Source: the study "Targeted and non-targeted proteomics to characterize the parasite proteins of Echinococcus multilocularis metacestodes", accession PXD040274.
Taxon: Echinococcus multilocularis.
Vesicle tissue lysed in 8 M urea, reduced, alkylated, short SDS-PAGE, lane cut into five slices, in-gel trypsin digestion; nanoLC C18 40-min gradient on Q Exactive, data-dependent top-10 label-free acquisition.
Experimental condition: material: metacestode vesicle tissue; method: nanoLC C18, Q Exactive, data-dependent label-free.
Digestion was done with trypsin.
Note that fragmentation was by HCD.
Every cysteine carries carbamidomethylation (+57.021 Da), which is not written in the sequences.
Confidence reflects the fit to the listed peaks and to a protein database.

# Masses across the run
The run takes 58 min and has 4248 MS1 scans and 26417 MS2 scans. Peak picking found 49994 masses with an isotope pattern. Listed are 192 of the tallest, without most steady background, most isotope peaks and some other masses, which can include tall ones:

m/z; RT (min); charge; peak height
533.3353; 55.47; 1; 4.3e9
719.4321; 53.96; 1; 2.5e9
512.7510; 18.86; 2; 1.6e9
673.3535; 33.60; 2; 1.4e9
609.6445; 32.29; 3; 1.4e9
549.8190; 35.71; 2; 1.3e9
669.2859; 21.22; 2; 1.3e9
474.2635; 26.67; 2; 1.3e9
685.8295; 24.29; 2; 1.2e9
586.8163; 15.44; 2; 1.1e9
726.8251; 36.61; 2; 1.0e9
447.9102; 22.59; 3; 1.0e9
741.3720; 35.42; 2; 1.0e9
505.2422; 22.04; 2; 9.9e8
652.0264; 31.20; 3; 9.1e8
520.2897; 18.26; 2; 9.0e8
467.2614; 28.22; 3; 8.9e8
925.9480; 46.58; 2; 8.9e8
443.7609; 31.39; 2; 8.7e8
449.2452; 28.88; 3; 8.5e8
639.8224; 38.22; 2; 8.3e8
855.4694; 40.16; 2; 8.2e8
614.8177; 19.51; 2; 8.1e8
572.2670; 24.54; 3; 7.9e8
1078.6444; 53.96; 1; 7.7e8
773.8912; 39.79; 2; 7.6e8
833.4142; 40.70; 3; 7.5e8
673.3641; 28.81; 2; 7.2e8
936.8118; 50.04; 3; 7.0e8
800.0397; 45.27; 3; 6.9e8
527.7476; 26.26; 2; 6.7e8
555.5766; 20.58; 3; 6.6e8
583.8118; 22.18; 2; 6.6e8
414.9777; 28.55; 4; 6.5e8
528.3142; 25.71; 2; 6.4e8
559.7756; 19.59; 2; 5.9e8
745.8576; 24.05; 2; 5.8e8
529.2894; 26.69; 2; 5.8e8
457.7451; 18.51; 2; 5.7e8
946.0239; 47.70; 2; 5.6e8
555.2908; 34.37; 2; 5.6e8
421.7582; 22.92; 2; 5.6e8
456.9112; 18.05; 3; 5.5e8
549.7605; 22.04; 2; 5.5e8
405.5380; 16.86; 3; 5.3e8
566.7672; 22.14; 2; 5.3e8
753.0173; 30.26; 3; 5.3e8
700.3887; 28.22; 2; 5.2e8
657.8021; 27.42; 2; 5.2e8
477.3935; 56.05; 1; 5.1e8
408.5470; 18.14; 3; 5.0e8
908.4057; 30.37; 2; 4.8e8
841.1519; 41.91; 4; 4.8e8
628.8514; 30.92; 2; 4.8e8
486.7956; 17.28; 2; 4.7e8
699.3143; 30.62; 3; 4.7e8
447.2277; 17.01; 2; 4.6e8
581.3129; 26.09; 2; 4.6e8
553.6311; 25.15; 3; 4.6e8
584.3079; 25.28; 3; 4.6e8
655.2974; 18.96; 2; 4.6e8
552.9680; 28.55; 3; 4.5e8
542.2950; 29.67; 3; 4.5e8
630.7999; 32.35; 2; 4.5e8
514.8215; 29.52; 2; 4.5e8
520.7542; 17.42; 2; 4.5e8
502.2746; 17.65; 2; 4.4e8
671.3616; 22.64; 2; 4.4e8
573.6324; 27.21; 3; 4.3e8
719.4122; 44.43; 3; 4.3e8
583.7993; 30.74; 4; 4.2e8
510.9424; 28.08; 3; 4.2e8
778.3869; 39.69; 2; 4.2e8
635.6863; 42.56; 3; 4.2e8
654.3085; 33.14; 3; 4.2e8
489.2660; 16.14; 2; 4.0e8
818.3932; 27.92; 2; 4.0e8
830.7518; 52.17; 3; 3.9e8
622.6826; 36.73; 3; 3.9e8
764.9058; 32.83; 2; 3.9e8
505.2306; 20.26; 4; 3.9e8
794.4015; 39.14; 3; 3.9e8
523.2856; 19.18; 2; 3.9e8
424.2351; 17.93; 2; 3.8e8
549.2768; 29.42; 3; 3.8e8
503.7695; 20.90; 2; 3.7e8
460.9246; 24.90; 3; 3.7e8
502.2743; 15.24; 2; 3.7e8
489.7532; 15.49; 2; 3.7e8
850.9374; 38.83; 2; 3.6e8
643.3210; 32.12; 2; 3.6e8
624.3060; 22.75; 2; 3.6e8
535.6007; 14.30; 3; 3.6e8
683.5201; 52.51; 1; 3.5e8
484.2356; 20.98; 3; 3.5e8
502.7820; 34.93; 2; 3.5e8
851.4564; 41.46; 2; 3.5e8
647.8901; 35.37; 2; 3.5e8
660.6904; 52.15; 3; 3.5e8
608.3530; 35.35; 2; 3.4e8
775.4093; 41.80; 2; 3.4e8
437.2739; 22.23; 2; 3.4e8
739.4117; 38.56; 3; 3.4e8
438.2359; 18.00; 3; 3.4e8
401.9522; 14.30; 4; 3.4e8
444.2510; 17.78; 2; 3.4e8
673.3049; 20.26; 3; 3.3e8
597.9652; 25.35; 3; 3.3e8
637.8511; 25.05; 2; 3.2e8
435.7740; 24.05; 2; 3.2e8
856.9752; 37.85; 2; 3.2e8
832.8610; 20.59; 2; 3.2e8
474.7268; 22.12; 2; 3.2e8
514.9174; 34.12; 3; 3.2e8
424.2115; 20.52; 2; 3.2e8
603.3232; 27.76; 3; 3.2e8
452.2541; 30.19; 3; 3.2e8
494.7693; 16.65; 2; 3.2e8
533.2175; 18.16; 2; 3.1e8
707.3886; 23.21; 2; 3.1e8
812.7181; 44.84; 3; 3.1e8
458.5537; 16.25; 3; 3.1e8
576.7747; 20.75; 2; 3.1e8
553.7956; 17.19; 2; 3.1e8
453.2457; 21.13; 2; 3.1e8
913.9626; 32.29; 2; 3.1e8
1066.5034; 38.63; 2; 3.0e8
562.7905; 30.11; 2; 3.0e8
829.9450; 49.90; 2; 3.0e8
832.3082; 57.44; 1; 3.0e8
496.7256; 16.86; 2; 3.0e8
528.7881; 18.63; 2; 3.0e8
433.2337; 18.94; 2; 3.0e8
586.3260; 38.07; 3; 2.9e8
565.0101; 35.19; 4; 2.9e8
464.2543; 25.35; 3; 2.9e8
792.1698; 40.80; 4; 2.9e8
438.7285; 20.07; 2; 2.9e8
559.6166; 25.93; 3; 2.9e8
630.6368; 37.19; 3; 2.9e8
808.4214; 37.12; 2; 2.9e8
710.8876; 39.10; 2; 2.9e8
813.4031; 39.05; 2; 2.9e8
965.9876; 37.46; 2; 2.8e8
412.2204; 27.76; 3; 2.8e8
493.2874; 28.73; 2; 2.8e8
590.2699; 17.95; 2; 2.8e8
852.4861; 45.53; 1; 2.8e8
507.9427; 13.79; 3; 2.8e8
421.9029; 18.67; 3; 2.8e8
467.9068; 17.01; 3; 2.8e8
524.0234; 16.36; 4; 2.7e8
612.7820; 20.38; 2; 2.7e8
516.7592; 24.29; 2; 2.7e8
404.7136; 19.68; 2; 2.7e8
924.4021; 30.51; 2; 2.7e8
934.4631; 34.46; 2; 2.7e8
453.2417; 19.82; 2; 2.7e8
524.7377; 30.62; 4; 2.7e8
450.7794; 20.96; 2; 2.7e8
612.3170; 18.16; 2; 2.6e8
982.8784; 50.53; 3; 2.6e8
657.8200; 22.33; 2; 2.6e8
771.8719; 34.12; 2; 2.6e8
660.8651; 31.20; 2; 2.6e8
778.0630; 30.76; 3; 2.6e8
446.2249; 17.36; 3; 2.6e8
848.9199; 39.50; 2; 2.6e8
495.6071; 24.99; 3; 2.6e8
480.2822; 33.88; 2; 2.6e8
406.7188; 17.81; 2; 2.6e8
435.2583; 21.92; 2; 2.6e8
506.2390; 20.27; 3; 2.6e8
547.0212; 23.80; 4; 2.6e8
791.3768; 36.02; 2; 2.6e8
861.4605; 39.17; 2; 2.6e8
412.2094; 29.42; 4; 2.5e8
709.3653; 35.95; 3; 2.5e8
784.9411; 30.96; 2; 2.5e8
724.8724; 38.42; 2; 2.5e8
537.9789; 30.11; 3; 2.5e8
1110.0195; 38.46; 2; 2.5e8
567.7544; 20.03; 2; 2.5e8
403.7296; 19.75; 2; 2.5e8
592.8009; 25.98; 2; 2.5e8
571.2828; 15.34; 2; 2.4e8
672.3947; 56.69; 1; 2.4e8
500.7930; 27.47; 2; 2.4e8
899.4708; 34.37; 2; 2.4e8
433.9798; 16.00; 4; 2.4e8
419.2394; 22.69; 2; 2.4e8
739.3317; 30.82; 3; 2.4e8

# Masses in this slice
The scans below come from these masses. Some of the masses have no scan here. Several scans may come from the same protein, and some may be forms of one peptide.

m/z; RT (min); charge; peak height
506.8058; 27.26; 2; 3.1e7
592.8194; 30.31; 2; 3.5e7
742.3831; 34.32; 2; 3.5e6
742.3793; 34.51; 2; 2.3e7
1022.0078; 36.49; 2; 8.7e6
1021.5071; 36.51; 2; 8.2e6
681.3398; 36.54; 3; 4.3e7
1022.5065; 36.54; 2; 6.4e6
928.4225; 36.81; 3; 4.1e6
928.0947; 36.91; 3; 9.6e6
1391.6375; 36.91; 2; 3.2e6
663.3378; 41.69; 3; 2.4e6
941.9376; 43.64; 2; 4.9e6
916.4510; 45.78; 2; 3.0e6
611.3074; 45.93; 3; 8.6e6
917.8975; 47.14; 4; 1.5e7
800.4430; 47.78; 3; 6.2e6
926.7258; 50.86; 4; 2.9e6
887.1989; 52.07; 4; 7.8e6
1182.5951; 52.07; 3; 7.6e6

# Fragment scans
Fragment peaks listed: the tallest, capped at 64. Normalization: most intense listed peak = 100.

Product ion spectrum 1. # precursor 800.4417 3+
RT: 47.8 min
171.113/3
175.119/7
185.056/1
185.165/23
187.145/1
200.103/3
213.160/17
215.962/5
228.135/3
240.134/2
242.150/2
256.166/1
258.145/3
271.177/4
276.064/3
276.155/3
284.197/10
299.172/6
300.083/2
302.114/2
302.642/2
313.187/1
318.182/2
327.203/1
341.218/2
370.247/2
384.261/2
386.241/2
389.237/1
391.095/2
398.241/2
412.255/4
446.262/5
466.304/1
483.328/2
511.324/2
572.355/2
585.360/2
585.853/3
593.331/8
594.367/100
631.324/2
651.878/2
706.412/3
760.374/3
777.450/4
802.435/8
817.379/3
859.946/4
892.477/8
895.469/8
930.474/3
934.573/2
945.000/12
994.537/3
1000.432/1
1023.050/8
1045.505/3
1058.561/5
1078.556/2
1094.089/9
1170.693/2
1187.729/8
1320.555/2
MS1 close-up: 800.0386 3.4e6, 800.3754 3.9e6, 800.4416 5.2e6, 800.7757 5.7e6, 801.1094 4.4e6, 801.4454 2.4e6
Possible identities:
1) LVAAGVVADWDDPRLFTLTALR: very high, 99%
Marked peaks:
y10^2 594.367
a2 185.165
b2 213.160
y16^2 945.000
b3 284.197
y20^2 1094.089
y13^2 802.435
y18^2 1023.050
y15^2 895.469
y10 1187.729
y1 175.119
internal-VAAG 299.172
y19^2 1058.561
y2-17 271.177
b5 412.255
y14^2 859.946
internal-AAG 200.103
internal-VA 171.113
internal-AGV 228.135
y17^2 994.537
y10-17^2 585.853
a5 384.261
internal-VAA 242.150
b6 511.324
y10-17 1170.693
internal-DW 302.114
y8 934.573
y10-18^2 585.360
a6 483.328
y11^2 651.878
internal-GVV 256.166
internal-AGVV 327.203
Likely interfering peptide: KGSINMEGLDCDWDAIFGLEK/3 at m/z 800.04, with y2 276.155, b4 386.241, y3 389.237, y4 446.262, y5 593.331, b6 631.324, y6 706.412, y7 777.450, y8 892.477, b9 930.474, b10 1045.505, y9 1078.556, b12 1320.555

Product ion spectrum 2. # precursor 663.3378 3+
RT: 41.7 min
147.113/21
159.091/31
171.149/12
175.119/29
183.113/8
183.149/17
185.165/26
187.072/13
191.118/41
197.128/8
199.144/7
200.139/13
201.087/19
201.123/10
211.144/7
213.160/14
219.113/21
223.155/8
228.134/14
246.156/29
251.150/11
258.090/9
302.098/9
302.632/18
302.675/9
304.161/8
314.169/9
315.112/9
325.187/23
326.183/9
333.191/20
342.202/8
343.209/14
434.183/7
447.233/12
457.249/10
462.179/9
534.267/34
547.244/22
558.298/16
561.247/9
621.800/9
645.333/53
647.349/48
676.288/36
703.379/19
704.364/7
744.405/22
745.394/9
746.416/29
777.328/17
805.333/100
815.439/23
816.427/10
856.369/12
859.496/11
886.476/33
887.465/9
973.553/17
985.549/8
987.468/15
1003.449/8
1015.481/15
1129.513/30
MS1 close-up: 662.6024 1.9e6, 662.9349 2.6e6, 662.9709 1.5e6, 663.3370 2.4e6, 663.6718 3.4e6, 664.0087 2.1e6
Possible identities:
1) RMCVEEPLNLVISNWK: high, 90%
Marked peaks:
b6 805.333
y5 647.349
b5 676.288
y4 534.267
immonium W 159.091
b9 1129.513
y6 746.416
internal-PLN 325.187
b4 547.244
y1 147.113
y2 333.191
y8 973.553
b8 1015.481
a8 987.468
y3 447.233
y7 859.496
b10^2 621.800

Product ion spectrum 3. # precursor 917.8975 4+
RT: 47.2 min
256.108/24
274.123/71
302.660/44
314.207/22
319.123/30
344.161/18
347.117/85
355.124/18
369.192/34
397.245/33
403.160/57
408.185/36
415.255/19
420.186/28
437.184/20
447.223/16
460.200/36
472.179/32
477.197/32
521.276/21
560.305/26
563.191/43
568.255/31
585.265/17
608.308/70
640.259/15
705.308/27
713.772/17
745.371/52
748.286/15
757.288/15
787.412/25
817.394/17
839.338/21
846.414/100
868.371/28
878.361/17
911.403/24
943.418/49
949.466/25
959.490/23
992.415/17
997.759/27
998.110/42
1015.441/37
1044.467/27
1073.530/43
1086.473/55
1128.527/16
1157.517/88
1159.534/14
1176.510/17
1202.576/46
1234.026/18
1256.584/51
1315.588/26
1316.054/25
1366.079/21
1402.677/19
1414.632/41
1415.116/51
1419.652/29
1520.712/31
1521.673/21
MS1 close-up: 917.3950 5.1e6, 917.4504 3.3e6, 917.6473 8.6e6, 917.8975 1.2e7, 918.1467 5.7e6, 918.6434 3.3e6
Possible identities:
1) SEWCIYPTYDYTHCLCDSIENITHSLCTK picked at isotope +2: very high, 99%
Marked peaks:
y7 846.414
y5 608.308
b3 403.160
y18-17^2 1086.473
y6 745.371
y23^3 943.418
y10 1202.576
y9 1073.530
b4 563.191
y23^2 1414.632
y3 408.185
internal-WCI 460.200
internal-PTYD 477.197
y24^3 997.759
y17^2 1044.467
y21^2 1315.588
y8 959.490
y22^2 1366.079
b6 839.338
y4 521.276
internal-CIY 437.184
y12 1402.677
y20^2 1234.026
y19^2 1176.510
internal-PTYDY 640.259

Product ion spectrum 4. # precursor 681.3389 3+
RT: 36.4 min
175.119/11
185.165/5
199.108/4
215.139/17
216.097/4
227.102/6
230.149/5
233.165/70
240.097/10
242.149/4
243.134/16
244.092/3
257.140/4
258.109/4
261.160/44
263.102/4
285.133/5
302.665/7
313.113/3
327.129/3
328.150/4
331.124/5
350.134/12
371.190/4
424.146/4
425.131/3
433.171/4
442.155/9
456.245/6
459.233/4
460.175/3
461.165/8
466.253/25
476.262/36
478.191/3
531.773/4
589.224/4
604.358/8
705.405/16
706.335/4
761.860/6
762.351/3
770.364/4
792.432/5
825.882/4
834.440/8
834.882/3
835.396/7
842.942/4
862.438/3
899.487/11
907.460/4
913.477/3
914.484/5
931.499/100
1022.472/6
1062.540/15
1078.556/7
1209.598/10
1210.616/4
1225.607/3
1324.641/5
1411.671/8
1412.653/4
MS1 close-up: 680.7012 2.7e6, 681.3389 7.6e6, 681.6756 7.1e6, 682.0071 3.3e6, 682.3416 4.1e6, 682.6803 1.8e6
Possible identities:
1) LFIEQSDFMPETKPGFR: very high, 99%
Marked peaks:
y8 931.499
a2 233.165
b2 261.160
y4 476.262
y8^2 466.253
internal-IE-28 215.139
y6 705.405
internal-IE 243.134
y9 1062.540
internal-SDF 350.134
y1 175.119
y10 1209.598
internal-EQ-18 240.097
y7 834.440
y5 604.358
y12 1411.671
internal-PE 227.102
y13-17^2 761.860
internal-PETK 456.245
y11 1324.641
internal-QSD 331.124
internal-TK 230.149
y8-17 914.484
internal-EQ 258.109
internal-IEQ 371.190
y14-18^2 825.882
y12^2 706.335
internal-PET 328.150
internal-QS 216.097
y9^2 531.773
internal-DF 263.102
internal-PE-28 199.108
y13^2 770.364
y4-17 459.233
internal-QSDF 478.191
y8-18 913.477
internal-QSD-18 313.113
y14^2 834.882

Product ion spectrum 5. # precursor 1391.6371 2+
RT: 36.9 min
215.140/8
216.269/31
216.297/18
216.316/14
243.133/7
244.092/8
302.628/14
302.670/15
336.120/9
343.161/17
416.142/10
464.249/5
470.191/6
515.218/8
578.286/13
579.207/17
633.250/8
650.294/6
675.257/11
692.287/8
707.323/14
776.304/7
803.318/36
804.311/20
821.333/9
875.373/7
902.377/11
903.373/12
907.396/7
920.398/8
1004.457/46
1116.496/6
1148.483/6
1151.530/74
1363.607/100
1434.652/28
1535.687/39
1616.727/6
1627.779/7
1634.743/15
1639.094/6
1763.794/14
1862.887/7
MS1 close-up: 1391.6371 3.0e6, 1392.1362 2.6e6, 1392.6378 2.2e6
Possible identities:
1) ELYGDNEVVEVTAPDFPAEENSTTR: very high, 99%
Marked peaks:
y12 1363.607
y10 1151.530
y9 1004.457
y14 1535.687
b7-18 803.318
y13 1434.652
b7-17 804.311
internal-NEV 343.161
y15 1634.743
y16 1763.794
y6 707.323
y5 578.286
b8-17 903.373
b6-17 675.257
b8-18 902.377
internal-GDNE 416.142
internal-YGD 336.120
b7 821.333
internal-NE 244.092
b8 920.398
a2 215.140
b6 692.287
y8 907.396
y17 1862.887
b2 243.133
y15-18 1616.727
y4 464.249

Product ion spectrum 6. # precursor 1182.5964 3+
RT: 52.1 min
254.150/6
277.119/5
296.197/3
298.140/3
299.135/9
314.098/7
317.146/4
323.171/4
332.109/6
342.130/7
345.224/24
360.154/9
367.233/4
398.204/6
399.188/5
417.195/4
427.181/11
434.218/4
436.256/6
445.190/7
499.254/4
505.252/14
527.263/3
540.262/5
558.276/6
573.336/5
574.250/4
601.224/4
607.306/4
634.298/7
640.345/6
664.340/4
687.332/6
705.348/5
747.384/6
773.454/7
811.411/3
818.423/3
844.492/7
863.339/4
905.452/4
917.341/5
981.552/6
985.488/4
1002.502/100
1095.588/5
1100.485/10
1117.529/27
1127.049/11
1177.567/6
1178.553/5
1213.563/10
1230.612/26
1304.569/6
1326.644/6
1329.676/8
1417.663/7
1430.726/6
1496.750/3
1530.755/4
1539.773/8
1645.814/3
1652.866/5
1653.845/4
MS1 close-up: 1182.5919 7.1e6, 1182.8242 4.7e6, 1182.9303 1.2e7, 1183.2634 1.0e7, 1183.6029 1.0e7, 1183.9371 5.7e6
Possible identities:
1) GFPPGAINNFCEIIGITVSQTVLDPSALEACVR: very high, 99%
Marked peaks:
y9 1002.502
y10 1117.529
y11 1230.612
y4 505.252
y10-17 1100.485
internal-SQT-18 299.135
y12 1329.676
b13 1417.663
y5 634.298
b12 1304.569
b7 640.345
y13 1430.726
internal-PPGAI 436.256
y6 747.384
y11-17^2 607.306
y3 434.218
y8 905.452
y9-17 985.488
internal-PPGA 323.171
b14 1530.755
internal-SQT 317.146
y3-17 417.195
b6 527.263
y7 818.423
y15 1645.814

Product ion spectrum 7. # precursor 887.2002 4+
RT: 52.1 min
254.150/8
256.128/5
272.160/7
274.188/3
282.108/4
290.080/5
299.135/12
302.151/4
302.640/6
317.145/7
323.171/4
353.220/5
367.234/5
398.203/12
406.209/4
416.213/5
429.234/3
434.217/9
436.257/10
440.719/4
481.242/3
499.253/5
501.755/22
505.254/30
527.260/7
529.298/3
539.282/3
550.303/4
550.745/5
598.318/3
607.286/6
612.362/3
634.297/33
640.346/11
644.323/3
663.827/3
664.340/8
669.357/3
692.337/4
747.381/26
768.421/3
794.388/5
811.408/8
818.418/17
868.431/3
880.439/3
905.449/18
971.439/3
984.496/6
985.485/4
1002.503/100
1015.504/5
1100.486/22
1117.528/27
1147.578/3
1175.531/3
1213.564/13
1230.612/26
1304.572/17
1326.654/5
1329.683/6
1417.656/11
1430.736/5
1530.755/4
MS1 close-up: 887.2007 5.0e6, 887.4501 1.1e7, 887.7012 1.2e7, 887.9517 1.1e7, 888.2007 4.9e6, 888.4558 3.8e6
Same neutral mass as scan 6, at another charge and at about the same time. The peaks in common include that scan's y6, y7, y8, y9, y10, y11, y12 and y13.
Possible identities:
1) GFPPGAINNFCEIIGITVSQTVLDPSALEACVR: very high, 99%
Marked peaks:
y9 1002.503
y5 634.297
y4 505.254
y10 1117.528
y11 1230.612
y6 747.381
y9^2 501.755
y8 905.449
y7 818.418
b12 1304.572
internal-SQT-18 299.135
b13 1417.656
b7 640.346
internal-PPGAI 436.257
y3 434.217
internal-GIT-18 254.150
internal-SQT 317.145
internal-GIT 272.160
b6 527.260
y12 1329.683
y9-18 984.496
internal-CE 290.080
b10 1015.504
internal-PSA 256.128
internal-TVSQ 416.213
y13 1430.736
y9-17 985.485
internal-PPGA 323.171
b3 302.151
b9 868.431
b11 1175.531
y2 274.188
internal-TVLD 429.234

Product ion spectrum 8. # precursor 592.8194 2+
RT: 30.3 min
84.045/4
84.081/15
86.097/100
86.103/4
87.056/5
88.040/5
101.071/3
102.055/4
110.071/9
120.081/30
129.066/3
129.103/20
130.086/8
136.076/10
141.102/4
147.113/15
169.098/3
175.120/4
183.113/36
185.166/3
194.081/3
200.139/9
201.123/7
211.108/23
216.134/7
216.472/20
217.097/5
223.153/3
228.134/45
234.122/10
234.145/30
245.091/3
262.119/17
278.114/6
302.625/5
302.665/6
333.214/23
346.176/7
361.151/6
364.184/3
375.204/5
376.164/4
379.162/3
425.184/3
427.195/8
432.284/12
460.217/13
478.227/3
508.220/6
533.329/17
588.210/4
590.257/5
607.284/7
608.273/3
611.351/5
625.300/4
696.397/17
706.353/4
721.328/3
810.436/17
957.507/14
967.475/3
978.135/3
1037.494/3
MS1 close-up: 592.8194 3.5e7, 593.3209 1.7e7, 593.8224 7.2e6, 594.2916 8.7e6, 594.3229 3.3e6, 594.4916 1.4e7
Possible identities:
1) LNFNYTVVSK: very high, 99%
Marked peaks:
immonium L/I 86.097
b2 228.134
internal-TV-18 183.113
immonium F 120.081
y2 234.145
y3 333.214
b2-17 211.108
y1-18 129.103
y6 696.397
y5 533.329
y7 810.436
internal-NF 262.119
y1 147.113
immonium K-17 84.081
y8 957.507
y4 432.284
internal-NF-28 234.122
immonium Y 136.076
a2 200.139
y1-17 130.086
y2-18 216.134
internal-TV 201.123
internal-YTV-18 346.176
internal-NYT-18 361.151
internal-NY 278.114
b3 375.204
immonium N 87.056
internal-NFN 376.164
internal-YTV 364.184
internal-NYT 379.162
internal-NYTV 478.227
internal-FNY 425.184

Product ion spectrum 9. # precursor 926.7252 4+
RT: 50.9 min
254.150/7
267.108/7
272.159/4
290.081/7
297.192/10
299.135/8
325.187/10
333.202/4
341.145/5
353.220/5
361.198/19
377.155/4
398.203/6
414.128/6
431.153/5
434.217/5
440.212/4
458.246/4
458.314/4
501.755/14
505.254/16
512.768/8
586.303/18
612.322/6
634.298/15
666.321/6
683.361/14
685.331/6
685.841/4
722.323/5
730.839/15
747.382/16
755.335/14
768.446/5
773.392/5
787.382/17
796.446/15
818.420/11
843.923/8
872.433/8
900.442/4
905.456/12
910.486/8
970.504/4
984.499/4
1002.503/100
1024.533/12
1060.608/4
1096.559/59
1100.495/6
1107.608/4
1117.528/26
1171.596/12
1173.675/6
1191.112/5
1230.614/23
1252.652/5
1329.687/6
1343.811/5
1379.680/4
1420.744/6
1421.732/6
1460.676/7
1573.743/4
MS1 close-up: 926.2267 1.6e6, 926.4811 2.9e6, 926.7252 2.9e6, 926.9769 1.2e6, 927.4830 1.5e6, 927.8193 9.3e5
Possible identities:
1) RGFPPGAINNFCEIIGITVSQTVLDPSALEACVR picked at isotope +2: high, 95%
Marked peaks:
y9 1002.503
y10 1117.528
y11 1230.614
b3 361.198
b11^2 586.303
b14^2 787.382
y6 747.382
y4 505.254
y5 634.298
b13^2 730.839
b8 796.446
b7 683.361
y9^2 501.755
b10 1024.533
y8 905.456
b11 1171.596
y7 818.420
b10^2 512.768
b15^2 843.923
b9 910.486
b16^2 872.433
internal-GIT-18 254.150
internal-CE 290.081
b13 1460.676
b12^2 666.321
b6 612.322
y12 1329.687
y10-17 1100.495
a8 768.446
y3 434.217
b13-17^2 722.323
a3 333.202
b4 458.246
internal-GIT 272.159
y9-18 984.499
b14 1573.743
b18-18^2 970.504

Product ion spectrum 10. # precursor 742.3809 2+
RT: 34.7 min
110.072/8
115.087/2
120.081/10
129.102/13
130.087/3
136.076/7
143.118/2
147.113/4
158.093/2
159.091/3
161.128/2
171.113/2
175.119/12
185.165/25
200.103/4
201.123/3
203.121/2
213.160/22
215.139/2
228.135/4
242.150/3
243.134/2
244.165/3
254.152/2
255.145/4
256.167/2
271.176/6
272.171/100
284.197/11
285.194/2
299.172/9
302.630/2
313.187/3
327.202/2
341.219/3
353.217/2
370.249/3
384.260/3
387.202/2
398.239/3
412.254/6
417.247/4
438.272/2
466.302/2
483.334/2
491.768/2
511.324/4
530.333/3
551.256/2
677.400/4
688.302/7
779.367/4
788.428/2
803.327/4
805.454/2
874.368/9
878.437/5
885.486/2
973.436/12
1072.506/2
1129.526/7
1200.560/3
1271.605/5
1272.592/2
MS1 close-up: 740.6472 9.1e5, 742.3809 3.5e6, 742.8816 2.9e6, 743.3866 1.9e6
Compared with scan 1, the neutral mass is about 915.56 Da lighter. Recurring here: that scan's b2, b3, b5, b6 and y1. Shifted by that mass: scan 1's y10 to 272.171 (y2 here).
Possible identities:
1) LVAAGVVADWDDPR: very high, 99%
Marked peaks:
y2 272.171
a2 185.165
b2 213.160
y1 175.119
y8 973.436
b3 284.197
y7 874.368
internal-VAAG 299.172
y5 688.302
y10 1129.526
b5 412.254
y12 1271.605
internal-AAG 200.103
y2-17 255.145
y6 803.327
b6 511.324
internal-AGV 228.135
internal-VAA 242.150
a5 384.260
y11 1200.560
immonium W 159.091
internal-VA 171.113
internal-GVV 256.167
y3 387.202
y9 1072.506
internal-VA-28 143.118
internal-AGVV 327.202
y1-17 158.093

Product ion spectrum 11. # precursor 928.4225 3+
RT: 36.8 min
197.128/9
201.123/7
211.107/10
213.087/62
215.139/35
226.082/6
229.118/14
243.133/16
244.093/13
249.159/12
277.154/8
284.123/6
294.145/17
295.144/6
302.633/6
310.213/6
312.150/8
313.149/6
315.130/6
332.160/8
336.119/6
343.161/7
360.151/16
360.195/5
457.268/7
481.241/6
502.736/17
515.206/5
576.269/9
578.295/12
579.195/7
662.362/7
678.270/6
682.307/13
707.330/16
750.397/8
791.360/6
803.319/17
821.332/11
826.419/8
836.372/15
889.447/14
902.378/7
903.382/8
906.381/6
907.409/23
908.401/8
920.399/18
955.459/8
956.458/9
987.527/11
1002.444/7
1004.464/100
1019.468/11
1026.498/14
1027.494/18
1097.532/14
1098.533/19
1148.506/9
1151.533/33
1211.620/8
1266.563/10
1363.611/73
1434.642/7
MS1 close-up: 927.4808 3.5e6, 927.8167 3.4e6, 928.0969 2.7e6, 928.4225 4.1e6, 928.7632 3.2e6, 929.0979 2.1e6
Possible identities:
1) ELYGDNEVVEVTAPDFPAEENSTTR picked at isotope +1: high, 90%
Marked peaks:
y9 1004.464
y12 1363.611
internal-PD 213.087
a2 215.139
y10 1151.533
y8 907.409
b8 920.399
b7-18 803.319
y9^2 502.736
y6 707.330
b2 243.133
y7 836.372
internal-EV 229.118
y12^2 682.307
internal-NE 244.093
y5 578.295
internal-LY-28 249.159
b7 821.332
b9 1019.468
internal-EV-18 211.107
y11 1266.563
b10 1148.506
y10^2 576.269
internal-LY 277.154
b8-17 903.382
internal-NEV 343.161
b9-17 1002.444
internal-VT 201.123
y13 1434.642
b8-18 902.378
internal-APD 284.123
internal-YGD 336.119
internal-NE-18 226.082

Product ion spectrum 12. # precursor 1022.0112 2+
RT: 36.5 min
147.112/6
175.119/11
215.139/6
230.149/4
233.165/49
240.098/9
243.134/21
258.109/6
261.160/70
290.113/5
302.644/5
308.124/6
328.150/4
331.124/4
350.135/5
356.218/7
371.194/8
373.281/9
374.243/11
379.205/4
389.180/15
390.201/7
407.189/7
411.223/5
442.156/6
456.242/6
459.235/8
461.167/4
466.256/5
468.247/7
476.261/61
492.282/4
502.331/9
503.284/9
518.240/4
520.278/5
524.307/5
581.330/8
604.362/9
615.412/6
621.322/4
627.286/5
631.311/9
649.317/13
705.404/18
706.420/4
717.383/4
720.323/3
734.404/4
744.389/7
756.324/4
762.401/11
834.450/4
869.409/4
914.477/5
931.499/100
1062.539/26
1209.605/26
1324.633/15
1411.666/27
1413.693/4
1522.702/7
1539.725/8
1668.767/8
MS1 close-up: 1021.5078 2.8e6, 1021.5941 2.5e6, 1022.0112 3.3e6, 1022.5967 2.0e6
Possible identities:
1) LFIEQSDFMPETKPGFR picked at isotope +1: very high, 99%
Marked peaks:
y8 931.499
b2 261.160
y4 476.261
a2 233.165
y12 1411.666
y10 1209.605
y9 1062.539
internal-IE 243.134
y6 705.404
y11 1324.633
b3 374.243
y1 175.119
y5 604.362
internal-EQ-18 240.098
b4 503.284
internal-IEQ 371.194
y14 1668.767
y13 1539.725
y4-17 459.235
internal-FIE 390.201
y13-17 1522.702
internal-IE-28 215.139
internal-PETK 456.242
internal-EQ 258.109
internal-SDF 350.135
y8-17 914.477
y8^2 466.256
internal-PET 328.150
internal-QSD 331.124
y7 834.450
internal-TK 230.149
y3 379.205

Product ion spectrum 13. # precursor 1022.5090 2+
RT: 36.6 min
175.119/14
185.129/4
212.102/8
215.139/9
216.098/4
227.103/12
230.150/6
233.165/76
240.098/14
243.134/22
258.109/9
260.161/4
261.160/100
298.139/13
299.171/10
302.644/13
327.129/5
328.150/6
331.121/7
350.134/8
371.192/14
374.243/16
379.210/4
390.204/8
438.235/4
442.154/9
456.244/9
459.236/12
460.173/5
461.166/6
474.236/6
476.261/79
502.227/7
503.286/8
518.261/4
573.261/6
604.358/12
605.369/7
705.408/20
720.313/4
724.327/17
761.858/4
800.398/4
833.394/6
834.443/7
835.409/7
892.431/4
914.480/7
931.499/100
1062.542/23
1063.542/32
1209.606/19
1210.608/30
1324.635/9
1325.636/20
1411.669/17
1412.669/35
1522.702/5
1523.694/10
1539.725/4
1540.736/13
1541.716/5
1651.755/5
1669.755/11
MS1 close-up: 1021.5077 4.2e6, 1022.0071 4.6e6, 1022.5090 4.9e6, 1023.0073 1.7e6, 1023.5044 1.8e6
Possible identities:
1) LFIEQSDFMPETKPGFR picked at isotope +2: very high, 99%
Marked peaks:
b2 261.160
y8 931.499
y4 476.261
a2 233.165
y12 iso1 1412.669
y9 iso1 1063.542
y10 iso1 1210.608
y9 1062.542
internal-IE 243.134
y11 iso1 1325.636
y6 705.408
y10 1209.606
y12 1411.669
b3 374.243
internal-IEQ 371.192
internal-EQ-18 240.098
y1 175.119
y13 iso1 1540.736
internal-PE 227.103
y4-17 459.236
y5 604.358
y13-17 iso1 1523.694
internal-PETK 456.244
internal-IE-28 215.139
y11 1324.635
internal-EQ 258.109
internal-FIE 390.204
b4 503.286
internal-SDF 350.134
y7 834.443
y8-17 914.480
internal-PET 328.150
internal-TK 230.150
y14-17 1651.755
y13-17 1522.702
internal-FIEQ 518.261
internal-QS 216.098
y13-17^2 761.858
y3 379.210
y13 1539.725

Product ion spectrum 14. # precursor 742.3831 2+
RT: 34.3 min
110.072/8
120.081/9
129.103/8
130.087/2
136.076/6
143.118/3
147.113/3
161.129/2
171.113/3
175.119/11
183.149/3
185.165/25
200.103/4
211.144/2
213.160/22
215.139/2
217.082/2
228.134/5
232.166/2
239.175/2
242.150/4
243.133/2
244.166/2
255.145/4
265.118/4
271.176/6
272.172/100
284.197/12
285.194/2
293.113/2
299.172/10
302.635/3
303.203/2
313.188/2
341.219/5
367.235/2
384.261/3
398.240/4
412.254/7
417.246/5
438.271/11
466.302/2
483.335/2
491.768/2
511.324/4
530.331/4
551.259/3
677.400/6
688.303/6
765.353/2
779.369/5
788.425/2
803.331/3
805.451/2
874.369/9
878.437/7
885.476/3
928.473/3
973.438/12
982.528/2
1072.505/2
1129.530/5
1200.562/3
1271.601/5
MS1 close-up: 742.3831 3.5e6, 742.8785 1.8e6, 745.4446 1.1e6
Same precursor as scan 10 and at about the same time. The peaks in common include that scan's y5, y6, y7, y8, y9, y10, y11 and y12.
Possible identities:
1) LVAAGVVADWDDPR: very high, 99%
Marked peaks:
y2 272.172
a2 185.165
b2 213.160
y8 973.438
b3 284.197
y1 175.119
internal-VAAG 299.172
y7 874.369
b5 412.254
y5 688.303
y10 1129.530
y12 1271.601
internal-AGV 228.134
y2-17 255.145
internal-AAG 200.103
b6 511.324
internal-VAA 242.150
y11 1200.562
y6 803.331
a5 384.261
internal-VA 171.113
internal-VA-28 143.118
y9 1072.505
b10 982.528

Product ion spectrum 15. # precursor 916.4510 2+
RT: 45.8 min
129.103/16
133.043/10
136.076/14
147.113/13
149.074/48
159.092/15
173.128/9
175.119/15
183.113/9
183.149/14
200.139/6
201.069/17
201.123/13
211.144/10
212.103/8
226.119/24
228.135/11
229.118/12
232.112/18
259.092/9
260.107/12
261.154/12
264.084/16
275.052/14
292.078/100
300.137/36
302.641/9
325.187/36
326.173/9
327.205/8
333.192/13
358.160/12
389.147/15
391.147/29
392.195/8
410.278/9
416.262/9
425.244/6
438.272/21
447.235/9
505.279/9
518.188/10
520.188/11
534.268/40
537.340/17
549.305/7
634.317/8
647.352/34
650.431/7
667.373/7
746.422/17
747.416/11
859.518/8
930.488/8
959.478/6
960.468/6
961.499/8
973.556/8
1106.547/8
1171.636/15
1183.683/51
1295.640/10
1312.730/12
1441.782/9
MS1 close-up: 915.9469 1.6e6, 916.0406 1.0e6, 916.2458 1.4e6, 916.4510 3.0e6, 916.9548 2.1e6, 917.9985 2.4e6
Relative to scan 2, this peptide measures about 156.10 Da lighter. Shared peaks include scan 2's y1, y2, y3, y4, y5, y6 and y8. Moved by the same mass: scan 2's b4 to 391.147 (b3 here), b5 to 520.188 (b4 here).
Possible identities:
1) MCVEEPLNLVISNWK: high, 90%
Marked peaks:
b2 292.078
y10 1183.683
y4 534.268
internal-PLN 325.187
y5 647.352
b3 391.147
internal-PLNL 438.272
y6 746.422
internal-PLNLV 537.340
y1-18 129.103
a2 264.084
internal-CVE 389.147
immonium W 159.092
y2 333.192
y1 147.113
internal-VEE 358.160
y11 1312.730
b4 520.188
immonium C(cam) 133.043
internal-CVEE 518.188
y3 447.235
y12 1441.782
y8 973.556
internal-NLV 327.205

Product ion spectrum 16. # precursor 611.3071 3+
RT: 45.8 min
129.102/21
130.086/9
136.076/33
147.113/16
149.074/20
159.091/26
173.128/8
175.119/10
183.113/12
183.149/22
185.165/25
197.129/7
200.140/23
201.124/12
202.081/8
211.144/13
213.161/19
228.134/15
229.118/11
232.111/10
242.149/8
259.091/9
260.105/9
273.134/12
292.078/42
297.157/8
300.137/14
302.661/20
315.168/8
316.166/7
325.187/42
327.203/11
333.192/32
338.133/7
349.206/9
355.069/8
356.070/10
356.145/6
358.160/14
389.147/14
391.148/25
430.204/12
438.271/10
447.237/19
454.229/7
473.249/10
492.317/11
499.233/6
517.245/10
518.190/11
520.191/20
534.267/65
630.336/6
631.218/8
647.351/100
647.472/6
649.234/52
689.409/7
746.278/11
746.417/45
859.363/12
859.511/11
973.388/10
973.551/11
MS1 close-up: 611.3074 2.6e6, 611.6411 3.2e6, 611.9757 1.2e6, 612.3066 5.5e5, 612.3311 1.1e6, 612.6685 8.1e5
Same neutral mass as scan 15, in a different charge state and at about the same time. The peaks in common include that scan's b4, y1, y2, y3, y4, y5, y6 and y8.
Possible identities:
1) MCVEEPLNLVISNWK: very high, 99%
Marked peaks:
y5 647.351
y4 534.267
b5 649.234
y6 746.417
b2 292.078
internal-PLN 325.187
y2 333.192
immonium W 159.091
internal-LV-28 185.165
b3 391.148
internal-LN-28 200.140
internal-PL-28 183.149
y1-18 129.102
b4 520.191
internal-LV 213.161
y3 447.237
y1 147.113
internal-LN 228.134
internal-VEE 358.160
internal-CVE 389.147
internal-PL 211.144
b7 859.363
internal-IS-18 183.113
y3-17 430.204
internal-IS 201.124
b6 746.278
y7 859.511
internal-NLV 327.203
y8 973.551
internal-VE 229.118
internal-CVEE 518.190
internal-CV-28 232.111
y4-17 517.245
internal-PLNL 438.271
internal-EE 259.091
internal-CV 260.105
y1-17 130.086
b5-18 631.218
internal-IS-28 173.128
internal-SN 202.081
y5-18^2 315.168
internal-EPLN 454.229
y2-17 316.166
internal-EEP-18 338.133
internal-EEP 356.145
y5-17 630.336

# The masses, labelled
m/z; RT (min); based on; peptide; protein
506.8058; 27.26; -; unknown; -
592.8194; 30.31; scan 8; LNFNYTVVSK; glutamine--tRNA ligase (A0A087W1R7)
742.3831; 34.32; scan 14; LVAAGVVADWDDPR; glutamine--tRNA ligase (A0A087W1R7)
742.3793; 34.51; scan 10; LVAAGVVADWDDPR; glutamine--tRNA ligase (A0A087W1R7)
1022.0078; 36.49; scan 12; LFIEQSDFMPETKPGFR picked at isotope +1; glutamine--tRNA ligase (A0A087W1R7)
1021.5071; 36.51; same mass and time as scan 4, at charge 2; LFIEQSDFMPETKPGFR; glutamine--tRNA ligase (A0A087W1R7)
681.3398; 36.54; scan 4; LFIEQSDFMPETKPGFR; glutamine--tRNA ligase (A0A087W1R7)
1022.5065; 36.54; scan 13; LFIEQSDFMPETKPGFR picked at isotope +2; glutamine--tRNA ligase (A0A087W1R7)
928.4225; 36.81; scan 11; ELYGDNEVVEVTAPDFPAEENSTTR picked at isotope +1; glutamine--tRNA ligase (A0A087W1R7)
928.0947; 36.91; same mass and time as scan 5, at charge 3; ELYGDNEVVEVTAPDFPAEENSTTR; glutamine--tRNA ligase (A0A087W1R7)
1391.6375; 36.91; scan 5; ELYGDNEVVEVTAPDFPAEENSTTR; glutamine--tRNA ligase (A0A087W1R7)
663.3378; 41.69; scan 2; RMCVEEPLNLVISNWK; glutamine--tRNA ligase (A0A087W1R7)
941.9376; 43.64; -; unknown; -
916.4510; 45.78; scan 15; MCVEEPLNLVISNWK; glutamine--tRNA ligase (A0A087W1R7)
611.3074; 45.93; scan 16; MCVEEPLNLVISNWK; glutamine--tRNA ligase (A0A087W1R7)
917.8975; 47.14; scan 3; SEWCIYPTYDYTHCLCDSIENITHSLCTK picked at isotope +2; glutamine--tRNA ligase (A0A087W1R7)
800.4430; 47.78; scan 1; LVAAGVVADWDDPRLFTLTALR; glutamine--tRNA ligase (A0A087W1R7)
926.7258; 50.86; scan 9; RGFPPGAINNFCEIIGITVSQTVLDPSALEACVR picked at isotope +2; glutamine--tRNA ligase (A0A087W1R7)
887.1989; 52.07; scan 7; GFPPGAINNFCEIIGITVSQTVLDPSALEACVR; glutamine--tRNA ligase (A0A087W1R7)
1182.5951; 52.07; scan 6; GFPPGAINNFCEIIGITVSQTVLDPSALEACVR; glutamine--tRNA ligase (A0A087W1R7)

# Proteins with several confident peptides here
- Scans 1, 2, 3, 4, 5, 6, 7, 8, 9, 10, 11, 12, 13, 14, 15 and 16: 10 peptides of glutamine--tRNA ligase (EmuJ_000248300, A0A087W1R7). These scans cover residues 214-242, 271-280, 286-307, 309-342, 352-392 and 400-416 of its 601 residues.